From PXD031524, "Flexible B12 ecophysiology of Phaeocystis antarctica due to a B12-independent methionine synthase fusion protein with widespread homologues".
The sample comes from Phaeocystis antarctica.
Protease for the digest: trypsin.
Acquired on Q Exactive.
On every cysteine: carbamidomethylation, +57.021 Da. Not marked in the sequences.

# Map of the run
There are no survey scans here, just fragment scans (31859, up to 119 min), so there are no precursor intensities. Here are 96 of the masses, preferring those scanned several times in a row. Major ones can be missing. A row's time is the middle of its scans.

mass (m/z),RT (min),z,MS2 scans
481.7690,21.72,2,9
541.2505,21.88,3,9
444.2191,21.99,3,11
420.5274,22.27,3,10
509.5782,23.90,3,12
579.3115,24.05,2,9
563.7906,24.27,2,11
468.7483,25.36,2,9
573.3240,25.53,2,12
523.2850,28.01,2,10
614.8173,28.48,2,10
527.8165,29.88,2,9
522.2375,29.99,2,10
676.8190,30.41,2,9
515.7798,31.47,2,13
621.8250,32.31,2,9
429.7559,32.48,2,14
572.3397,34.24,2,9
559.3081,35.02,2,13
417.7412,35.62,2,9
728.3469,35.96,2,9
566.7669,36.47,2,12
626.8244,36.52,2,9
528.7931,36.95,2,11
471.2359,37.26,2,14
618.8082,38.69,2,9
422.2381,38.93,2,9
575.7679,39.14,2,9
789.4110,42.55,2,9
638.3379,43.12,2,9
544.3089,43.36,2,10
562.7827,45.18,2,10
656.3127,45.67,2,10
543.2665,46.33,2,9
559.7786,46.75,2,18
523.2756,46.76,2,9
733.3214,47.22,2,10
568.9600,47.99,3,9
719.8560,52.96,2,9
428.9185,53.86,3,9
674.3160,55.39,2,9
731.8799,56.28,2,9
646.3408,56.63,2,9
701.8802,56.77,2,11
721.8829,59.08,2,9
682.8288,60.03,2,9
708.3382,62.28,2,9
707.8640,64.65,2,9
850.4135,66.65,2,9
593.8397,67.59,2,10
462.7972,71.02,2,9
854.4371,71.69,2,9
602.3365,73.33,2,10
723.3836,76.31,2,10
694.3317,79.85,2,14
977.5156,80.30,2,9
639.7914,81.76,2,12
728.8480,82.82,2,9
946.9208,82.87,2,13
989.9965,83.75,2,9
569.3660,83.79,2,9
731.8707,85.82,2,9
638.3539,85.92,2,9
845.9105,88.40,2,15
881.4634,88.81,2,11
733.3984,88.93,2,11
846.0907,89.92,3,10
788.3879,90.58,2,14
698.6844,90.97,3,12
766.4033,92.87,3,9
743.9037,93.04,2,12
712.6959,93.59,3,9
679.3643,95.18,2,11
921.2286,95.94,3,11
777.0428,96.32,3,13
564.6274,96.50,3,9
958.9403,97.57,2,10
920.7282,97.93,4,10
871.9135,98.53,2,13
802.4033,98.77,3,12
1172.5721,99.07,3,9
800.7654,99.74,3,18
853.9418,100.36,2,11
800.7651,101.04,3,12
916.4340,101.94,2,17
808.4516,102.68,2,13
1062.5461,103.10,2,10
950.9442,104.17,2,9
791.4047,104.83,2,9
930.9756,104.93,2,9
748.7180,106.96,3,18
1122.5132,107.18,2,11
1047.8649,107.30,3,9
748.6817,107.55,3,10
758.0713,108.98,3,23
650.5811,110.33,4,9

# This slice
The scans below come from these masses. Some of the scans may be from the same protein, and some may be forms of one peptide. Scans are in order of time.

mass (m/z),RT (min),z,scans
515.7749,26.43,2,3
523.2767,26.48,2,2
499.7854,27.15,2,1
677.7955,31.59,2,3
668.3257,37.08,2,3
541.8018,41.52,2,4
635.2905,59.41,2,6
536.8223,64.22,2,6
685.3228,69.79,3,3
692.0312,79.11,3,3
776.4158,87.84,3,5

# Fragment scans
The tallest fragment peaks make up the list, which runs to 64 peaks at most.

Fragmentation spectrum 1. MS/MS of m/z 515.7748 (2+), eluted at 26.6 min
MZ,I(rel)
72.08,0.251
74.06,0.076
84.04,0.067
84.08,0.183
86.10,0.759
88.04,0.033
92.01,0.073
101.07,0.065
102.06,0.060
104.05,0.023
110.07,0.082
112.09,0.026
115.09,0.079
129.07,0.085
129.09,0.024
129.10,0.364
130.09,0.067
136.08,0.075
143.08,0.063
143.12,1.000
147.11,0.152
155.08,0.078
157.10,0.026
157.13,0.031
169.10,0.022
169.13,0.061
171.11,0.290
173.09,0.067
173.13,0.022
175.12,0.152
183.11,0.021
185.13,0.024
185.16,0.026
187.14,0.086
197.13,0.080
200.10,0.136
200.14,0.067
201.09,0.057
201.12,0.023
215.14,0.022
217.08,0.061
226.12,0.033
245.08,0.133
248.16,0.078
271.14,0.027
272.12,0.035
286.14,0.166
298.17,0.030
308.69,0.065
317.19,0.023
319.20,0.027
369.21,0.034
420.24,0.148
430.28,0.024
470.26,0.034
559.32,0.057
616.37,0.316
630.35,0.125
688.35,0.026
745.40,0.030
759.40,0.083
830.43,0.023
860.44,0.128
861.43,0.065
Call: GLDEPVTATK
Confidence: very high
Protein: ABC transporter domain-containing protein (PANT1444_LOCUS2853, A0A7S0E382)
Peak assignments:
72.08 immonium V
74.06 immonium T
84.04 immonium E-H2O
84.08 immonium K-NH3
86.10 immonium L/I
88.04 immonium D
102.06 immonium E
129.10 y(1)-H2O
130.09 y(1)-NH3
143.12 a(2)
147.11 y(1)
155.08 TA-H2O internal
169.13 PV-CO internal
171.11 b(2)
173.09 TA internal
173.13 VT-CO internal
183.11 VT-H2O internal
197.13 PV internal
201.12 VT internal
217.08 DE-CO internal
245.08 DE internal
248.16 y(2)
286.14 b(3)
298.17 PVT internal
308.69 y(6)^2+
319.20 y(3)
369.21 PVTA internal
420.24 y(4)
470.26 PVTAT internal
616.37 y(6)
745.40 y(7)
860.44 y(8)

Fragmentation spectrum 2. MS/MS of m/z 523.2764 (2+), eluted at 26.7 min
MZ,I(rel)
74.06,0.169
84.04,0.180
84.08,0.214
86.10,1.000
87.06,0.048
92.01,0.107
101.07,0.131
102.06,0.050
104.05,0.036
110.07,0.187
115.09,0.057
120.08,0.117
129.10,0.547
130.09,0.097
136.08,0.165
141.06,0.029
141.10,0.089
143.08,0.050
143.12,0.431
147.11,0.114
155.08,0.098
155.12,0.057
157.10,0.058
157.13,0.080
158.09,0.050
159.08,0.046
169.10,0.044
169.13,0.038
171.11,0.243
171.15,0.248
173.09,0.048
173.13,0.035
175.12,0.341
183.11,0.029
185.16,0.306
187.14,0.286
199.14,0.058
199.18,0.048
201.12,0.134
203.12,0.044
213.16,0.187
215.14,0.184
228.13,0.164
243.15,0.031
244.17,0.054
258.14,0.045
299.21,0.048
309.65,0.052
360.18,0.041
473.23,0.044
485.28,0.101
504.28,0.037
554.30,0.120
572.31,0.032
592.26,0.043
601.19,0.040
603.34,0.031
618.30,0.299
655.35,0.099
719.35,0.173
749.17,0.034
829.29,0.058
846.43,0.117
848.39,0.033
Call: GLGVTPQM[Oxidation]AR
Confidence: high
Protein: ABC transporter domain-containing protein (PANT1444_LOCUS2853, A0A7S0E382)
Peak assignments:
74.06 immonium T
84.04 immonium Q-NH3
86.10 immonium L/I
101.07 immonium Q
104.05 immonium M
143.12 a(2)
158.09 y(1)-NH3
171.11 b(2)
175.12 y(1)
228.13 b(3)
258.14 GVT internal
309.65 y(5)^2+
360.18 y(6)^2+
554.30 y(5)-CH4SO
618.30 y(5)
655.35 y(6)-CH4SO
719.35 y(6)

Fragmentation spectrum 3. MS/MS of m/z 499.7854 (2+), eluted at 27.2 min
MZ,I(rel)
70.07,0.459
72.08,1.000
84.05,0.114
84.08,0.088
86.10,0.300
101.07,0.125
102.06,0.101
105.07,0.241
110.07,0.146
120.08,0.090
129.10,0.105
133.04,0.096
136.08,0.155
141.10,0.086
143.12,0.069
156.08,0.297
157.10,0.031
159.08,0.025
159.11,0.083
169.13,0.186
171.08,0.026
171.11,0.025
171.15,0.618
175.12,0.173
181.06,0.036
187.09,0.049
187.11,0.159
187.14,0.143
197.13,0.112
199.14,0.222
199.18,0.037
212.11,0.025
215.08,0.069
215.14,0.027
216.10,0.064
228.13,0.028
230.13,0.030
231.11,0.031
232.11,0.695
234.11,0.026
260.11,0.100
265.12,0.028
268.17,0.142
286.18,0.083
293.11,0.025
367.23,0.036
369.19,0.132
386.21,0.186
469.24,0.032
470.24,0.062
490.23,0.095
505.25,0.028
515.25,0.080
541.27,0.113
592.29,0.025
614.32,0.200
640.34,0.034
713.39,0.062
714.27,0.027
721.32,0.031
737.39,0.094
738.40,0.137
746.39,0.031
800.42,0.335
Call: VVSVVEPNR
Confidence: very high
Protein: magnesium chelatase (PANT1444_LOCUS16355, A0A6T7T859)
Peak assignments:
70.07 immonium P
72.08 immonium V
84.05 immonium E-H2O
102.06 immonium E
159.11 VS-CO internal
171.15 a(2)
175.12 y(1)
187.11 VS internal
199.14 b(2)
268.17 b(3)-H2O
286.18 b(3)
367.23 b(4)-H2O
369.19 y(3)-NH3
386.21 y(3)
515.25 y(4)
614.32 y(5)
713.39 y(6)
800.42 y(7)

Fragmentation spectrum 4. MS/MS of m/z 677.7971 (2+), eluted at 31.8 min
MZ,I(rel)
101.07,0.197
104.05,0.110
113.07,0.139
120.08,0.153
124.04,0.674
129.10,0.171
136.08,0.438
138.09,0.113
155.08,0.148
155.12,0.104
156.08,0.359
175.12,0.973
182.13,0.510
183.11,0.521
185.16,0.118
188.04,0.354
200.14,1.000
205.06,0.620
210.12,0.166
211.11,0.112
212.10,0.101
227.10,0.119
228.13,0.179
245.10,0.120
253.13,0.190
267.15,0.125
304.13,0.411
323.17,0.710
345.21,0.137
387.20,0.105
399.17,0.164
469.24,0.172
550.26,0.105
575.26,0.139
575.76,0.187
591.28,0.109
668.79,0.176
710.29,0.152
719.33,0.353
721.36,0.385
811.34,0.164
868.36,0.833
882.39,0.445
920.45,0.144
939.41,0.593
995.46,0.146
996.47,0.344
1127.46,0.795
Call: QVGMAGTCYPDR
Confidence: very high
Protein: magnesium chelatase (PANT1444_LOCUS16355, A0A6T7T859)
Peak assignments:
101.07 a(1)
104.05 immonium M
136.08 immonium Y
175.12 y(1)
200.14 a(2)
210.12 b(2)-H2O
211.11 b(2)-NH3
228.13 b(2)
267.15 b(3)-H2O
387.20 y(3)
399.17 b(4)-NH3
550.26 y(4)
668.79 prec-H2O^2+
710.29 y(5)
811.34 y(6)
868.36 y(7)
939.41 y(8)
1127.46 y(10)

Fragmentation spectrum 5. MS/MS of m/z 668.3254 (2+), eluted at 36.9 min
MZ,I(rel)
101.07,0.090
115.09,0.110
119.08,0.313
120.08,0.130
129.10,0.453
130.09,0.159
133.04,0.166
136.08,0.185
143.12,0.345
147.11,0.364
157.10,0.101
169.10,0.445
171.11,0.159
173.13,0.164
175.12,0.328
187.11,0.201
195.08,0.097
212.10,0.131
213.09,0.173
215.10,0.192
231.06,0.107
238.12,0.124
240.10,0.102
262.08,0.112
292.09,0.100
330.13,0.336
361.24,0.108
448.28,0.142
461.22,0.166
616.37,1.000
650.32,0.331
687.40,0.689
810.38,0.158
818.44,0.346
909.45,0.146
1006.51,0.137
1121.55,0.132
Call: VDDSTMAPASLTK
Confidence: very high
Protein: ABC transporter domain-containing protein (PANT1444_LOCUS2853, A0A7S0E382)
Peak assignments:
129.10 y(1)-H2O
130.09 y(1)-NH3
147.11 y(1)
169.10 AP internal
187.11 a(2)
215.10 b(2)
231.06 DD internal
330.13 b(3)
361.24 y(3)
448.28 y(4)
616.37 y(6)
687.40 y(7)
818.44 y(8)
1006.51 y(10)
1121.55 y(11)

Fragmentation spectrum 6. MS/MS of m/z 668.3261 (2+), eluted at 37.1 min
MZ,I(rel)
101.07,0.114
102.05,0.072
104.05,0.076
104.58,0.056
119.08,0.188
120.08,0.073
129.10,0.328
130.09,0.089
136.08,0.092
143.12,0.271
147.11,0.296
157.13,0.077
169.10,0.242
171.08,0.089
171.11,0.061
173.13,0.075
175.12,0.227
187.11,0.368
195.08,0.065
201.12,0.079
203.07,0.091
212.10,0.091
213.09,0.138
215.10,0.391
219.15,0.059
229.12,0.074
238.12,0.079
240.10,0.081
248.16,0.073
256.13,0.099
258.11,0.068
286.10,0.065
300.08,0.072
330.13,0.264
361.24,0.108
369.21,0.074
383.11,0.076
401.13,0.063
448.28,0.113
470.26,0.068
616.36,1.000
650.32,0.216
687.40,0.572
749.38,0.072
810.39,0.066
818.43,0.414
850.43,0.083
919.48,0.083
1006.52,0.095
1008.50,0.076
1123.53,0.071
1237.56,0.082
Same precursor as scan 5 and at about the same time. Shared peaks include scan 5's b(3), y(1), y(3), y(4), y(6), y(7), y(8) and y(10).
Call: VDDSTMAPASLTK
Confidence: very high
Protein: ABC transporter domain-containing protein (PANT1444_LOCUS2853, A0A7S0E382)
Peak assignments:
104.05 immonium M
129.10 y(1)-H2O
130.09 y(1)-NH3
147.11 y(1)
169.10 AP internal
173.13 SL-CO internal
187.11 a(2)
201.12 SL internal
203.07 DS internal
215.10 b(2)
238.12 PAS-H2O internal
248.16 y(2)
256.13 PAS internal
330.13 b(3)
361.24 y(3)
369.21 PASL internal
448.28 y(4)
470.26 PASLT internal
616.36 y(6)
687.40 y(7)
818.43 y(8)
919.48 y(9)
1006.52 y(10)

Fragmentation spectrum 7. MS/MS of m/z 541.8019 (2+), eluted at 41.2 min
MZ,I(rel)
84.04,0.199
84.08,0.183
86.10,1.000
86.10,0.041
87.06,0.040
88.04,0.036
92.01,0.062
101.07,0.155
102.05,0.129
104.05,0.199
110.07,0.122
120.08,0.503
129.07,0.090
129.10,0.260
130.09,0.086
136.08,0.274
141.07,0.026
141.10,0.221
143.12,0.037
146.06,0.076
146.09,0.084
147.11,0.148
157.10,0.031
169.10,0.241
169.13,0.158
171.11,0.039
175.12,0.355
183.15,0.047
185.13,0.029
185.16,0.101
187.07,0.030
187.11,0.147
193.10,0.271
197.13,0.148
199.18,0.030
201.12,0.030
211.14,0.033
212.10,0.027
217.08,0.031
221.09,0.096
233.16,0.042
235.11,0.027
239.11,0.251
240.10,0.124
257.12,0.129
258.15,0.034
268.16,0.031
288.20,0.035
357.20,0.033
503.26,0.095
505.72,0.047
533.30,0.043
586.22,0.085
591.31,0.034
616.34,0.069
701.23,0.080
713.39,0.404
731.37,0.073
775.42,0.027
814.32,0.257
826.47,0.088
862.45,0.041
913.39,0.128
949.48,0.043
Call: QQIPLVNDR
Confidence: very high
Protein: Cytochrome b559 subunit alpha (psbE, G9FIA7)
Peak assignments:
84.04 immonium Q-NH3
86.10 immonium L/I
87.06 immonium N
88.04 immonium D
101.07 a(1)
175.12 y(1)
239.11 b(2)-H2O
240.10 b(2)-NH3
257.12 b(2)
357.20 y(6)^2+
503.26 y(4)
616.34 y(5)
713.39 y(6)
826.47 y(7)

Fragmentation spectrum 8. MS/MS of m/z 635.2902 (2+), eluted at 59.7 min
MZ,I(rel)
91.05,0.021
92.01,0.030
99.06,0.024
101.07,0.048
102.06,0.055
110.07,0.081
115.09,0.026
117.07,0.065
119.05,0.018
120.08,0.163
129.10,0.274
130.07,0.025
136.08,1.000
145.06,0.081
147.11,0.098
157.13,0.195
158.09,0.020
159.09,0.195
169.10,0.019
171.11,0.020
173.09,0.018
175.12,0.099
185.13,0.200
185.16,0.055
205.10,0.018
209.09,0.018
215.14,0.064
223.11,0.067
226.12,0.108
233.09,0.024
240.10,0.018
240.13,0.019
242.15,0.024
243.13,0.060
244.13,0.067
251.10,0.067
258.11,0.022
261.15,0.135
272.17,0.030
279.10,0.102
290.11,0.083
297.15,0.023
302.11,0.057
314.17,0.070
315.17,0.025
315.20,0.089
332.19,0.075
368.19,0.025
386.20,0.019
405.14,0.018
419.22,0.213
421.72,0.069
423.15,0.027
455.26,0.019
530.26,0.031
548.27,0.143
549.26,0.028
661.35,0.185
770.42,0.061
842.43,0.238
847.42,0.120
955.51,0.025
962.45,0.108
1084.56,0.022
Call: GSYDWLESANK
Confidence: very high
Protein: ABC transporter domain-containing protein (PANT1444_LOCUS2853, A0A7S0E382)
Peak assignments:
102.06 immonium E
117.07 a(2)
129.10 y(1)-H2O
136.08 immonium Y
145.06 b(2)
147.11 y(1)
159.09 immonium W
215.14 LE-CO internal
223.11 SY-CO internal
233.09 SY-H2O internal
243.13 LE internal
244.13 y(2)-NH3
251.10 SY internal
261.15 y(2)
279.10 YD internal
290.11 b(3)-H2O
302.11 DW internal
315.17 y(3)-NH3
332.19 y(3)
405.14 b(4)-H2O
419.22 y(4)
423.15 b(4)
530.26 y(5)-H2O
548.27 y(5)
661.35 y(6)
847.42 y(7)
962.45 y(8)

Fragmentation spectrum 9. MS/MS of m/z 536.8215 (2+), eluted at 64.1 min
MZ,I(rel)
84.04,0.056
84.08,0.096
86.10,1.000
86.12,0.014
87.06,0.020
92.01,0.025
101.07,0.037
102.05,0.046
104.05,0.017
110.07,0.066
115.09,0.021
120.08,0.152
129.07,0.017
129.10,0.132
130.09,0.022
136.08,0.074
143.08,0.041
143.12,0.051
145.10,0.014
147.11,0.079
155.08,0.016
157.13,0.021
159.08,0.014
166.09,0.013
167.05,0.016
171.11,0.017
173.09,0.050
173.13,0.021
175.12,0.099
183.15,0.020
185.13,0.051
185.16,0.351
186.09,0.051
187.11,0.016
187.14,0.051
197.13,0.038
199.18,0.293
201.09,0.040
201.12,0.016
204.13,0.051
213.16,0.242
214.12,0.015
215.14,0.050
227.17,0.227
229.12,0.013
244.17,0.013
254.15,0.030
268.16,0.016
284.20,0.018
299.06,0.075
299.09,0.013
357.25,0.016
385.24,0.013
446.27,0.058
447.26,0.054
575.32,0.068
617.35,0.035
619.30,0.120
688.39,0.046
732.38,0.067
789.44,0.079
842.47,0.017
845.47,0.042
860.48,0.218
Call: VLATLEGLTR
Confidence: very high
Protein: ABC transporter domain-containing protein (PANT1444_LOCUS2853, A0A7S0E382)
Peak assignments:
84.04 immonium E-H2O
86.10 immonium L/I
102.05 immonium E
143.12 GL-CO internal
145.10 AT-CO internal
155.08 AT-H2O internal
157.13 LA-CO internal
171.11 GL internal
173.09 AT internal
175.12 y(1)
185.13 LA internal
185.16 a(2)
187.14 TL-CO internal
197.13 TL-H2O internal
213.16 b(2)
215.14 TL internal
284.20 b(3)
357.25 a(4)
385.24 b(4)
446.27 y(4)
575.32 y(5)
688.39 y(6)
789.44 y(7)
842.47 y(8)-H2O
860.48 y(8)

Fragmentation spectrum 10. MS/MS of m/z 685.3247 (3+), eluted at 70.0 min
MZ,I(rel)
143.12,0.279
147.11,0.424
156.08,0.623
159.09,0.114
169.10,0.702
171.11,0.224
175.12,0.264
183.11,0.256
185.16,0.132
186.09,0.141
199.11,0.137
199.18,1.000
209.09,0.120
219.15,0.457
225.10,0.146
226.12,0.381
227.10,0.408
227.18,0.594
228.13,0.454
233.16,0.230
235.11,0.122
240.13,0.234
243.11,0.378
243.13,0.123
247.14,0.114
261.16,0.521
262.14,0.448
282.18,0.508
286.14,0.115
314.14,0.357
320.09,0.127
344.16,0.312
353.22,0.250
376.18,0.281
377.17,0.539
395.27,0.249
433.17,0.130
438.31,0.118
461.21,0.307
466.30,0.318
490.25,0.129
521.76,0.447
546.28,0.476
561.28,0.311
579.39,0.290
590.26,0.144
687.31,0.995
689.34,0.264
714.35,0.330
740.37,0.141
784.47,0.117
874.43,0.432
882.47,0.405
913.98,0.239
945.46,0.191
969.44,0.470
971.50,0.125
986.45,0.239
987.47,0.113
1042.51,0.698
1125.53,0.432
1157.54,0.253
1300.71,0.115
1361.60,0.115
Call: FVENHLNDVGLEPEFASH
Confidence: very high
Protein: ABC transporter domain-containing protein (PANT1444_LOCUS2853, A0A7S0E382)
Peak assignments:
156.08 y(1)
219.15 a(2)
225.10 y(2)-H2O
243.11 y(2)
247.14 b(2)
314.14 y(3)
344.16 y(6)^2+
376.18 b(3)
461.21 y(4)
590.26 y(5)
687.31 y(6)
714.35 y(13)^2+
740.37 b(6)
969.44 b(8)
986.45 y(9)
1125.53 b(10)

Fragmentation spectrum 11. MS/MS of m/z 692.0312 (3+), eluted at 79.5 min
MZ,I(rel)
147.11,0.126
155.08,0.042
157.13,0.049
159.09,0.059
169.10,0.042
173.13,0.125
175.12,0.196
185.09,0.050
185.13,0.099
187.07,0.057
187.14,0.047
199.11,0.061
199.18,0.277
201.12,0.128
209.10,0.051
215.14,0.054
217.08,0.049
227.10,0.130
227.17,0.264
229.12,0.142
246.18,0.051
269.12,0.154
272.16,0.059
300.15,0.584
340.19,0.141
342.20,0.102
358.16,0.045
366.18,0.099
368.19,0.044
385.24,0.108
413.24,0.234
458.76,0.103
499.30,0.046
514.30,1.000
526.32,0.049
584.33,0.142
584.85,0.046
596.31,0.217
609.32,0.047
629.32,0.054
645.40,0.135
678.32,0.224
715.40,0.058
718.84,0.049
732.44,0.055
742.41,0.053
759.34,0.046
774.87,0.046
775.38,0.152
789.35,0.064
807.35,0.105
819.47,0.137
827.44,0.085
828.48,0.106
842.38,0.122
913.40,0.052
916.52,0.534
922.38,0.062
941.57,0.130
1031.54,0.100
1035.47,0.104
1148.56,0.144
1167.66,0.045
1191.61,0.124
Call: ADILLLDEPTNHLDPGNVK
Confidence: very high
Protein: ABC transporter domain-containing protein (PANT1444_LOCUS2853, A0A7S0E382)
Peak assignments:
147.11 y(1)
187.07 b(2)
246.18 y(2)
269.12 PGN internal
272.16 a(3)
300.15 b(3)
342.20 DIL internal
358.16 LDE internal
366.18 HLD internal
368.19 PGNV internal
385.24 a(4)
413.24 b(4)
514.30 y(5)
526.32 b(5)
596.31 y(11)^2+
629.32 y(6)
678.32 PTNHLD internal
742.41 y(7)
774.87 y(14)^2+
1191.61 y(11)

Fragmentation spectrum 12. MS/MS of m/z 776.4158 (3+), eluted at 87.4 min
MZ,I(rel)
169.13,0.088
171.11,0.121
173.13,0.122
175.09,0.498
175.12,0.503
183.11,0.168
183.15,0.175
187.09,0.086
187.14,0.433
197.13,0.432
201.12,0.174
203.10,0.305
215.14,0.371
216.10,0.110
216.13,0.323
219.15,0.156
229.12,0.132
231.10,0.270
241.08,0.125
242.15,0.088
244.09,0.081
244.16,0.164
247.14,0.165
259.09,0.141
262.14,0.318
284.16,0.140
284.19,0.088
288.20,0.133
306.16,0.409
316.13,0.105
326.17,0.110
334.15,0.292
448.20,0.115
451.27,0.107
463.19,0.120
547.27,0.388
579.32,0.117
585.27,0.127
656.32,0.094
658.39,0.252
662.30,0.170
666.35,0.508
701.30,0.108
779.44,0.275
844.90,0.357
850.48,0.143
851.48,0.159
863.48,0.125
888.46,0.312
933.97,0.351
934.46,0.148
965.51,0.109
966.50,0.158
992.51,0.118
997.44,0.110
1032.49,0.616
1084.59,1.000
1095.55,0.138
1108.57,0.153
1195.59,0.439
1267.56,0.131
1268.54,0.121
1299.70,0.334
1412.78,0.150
Call: LTEEEELALSKPVLIDVADDK
Confidence: very high
Protein: ABC transporter domain-containing protein (PANT1444_LOCUS2853, A0A7S0E382)
Peak assignments:
187.14 a(2)
197.13 b(2)-H2O
215.14 b(2)
262.14 y(2)
326.17 b(3)-H2O
448.20 y(4)
547.27 y(5)
662.30 y(6)
863.48 y(16)^2+
888.46 y(8)
992.51 y(18)^2+
1084.59 y(10)
1299.70 y(12)
1412.78 y(13)

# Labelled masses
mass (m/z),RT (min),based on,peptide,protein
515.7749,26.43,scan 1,GLDEPVTATK,ABC transporter domain-containing protein (A0A7S0E382)
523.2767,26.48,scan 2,GLGVTPQM[Oxidation]AR,ABC transporter domain-containing protein (A0A7S0E382)
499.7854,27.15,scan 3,VVSVVEPNR,magnesium chelatase (A0A6T7T859)
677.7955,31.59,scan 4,QVGMAGTCYPDR,magnesium chelatase (A0A6T7T859)
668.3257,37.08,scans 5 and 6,VDDSTMAPASLTK,ABC transporter domain-containing protein (A0A7S0E382)
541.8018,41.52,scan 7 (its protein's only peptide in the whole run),QQIPLVNDR,psbE (rests on one peptide)
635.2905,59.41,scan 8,GSYDWLESANK,ABC transporter domain-containing protein (A0A7S0E382)
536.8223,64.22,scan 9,VLATLEGLTR,ABC transporter domain-containing protein (A0A7S0E382)
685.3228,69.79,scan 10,FVENHLNDVGLEPEFASH,ABC transporter domain-containing protein (A0A7S0E382)
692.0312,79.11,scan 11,ADILLLDEPTNHLDPGNVK,ABC transporter domain-containing protein (A0A7S0E382)
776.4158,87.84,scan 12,LTEEEELALSKPVLIDVADDK,ABC transporter domain-containing protein (A0A7S0E382)

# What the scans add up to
- Scans 1, 2, 5, 6, 8, 9, 10, 11 and 12: 8 peptides of ABC transporter domain-containing protein (PANT1444_LOCUS2853, A0A7S0E382). These scans cover residues 259-268, 340-349, 518-527, 537-549, 572-590, 791-811, 887-904 and 988-998 of its 1064 residues.
- Scans 3 and 4: 2 peptides of magnesium chelatase (PANT1444_LOCUS16355, A0A6T7T859). These scans cover residues 133-141 and 662-673 of its 685 residues.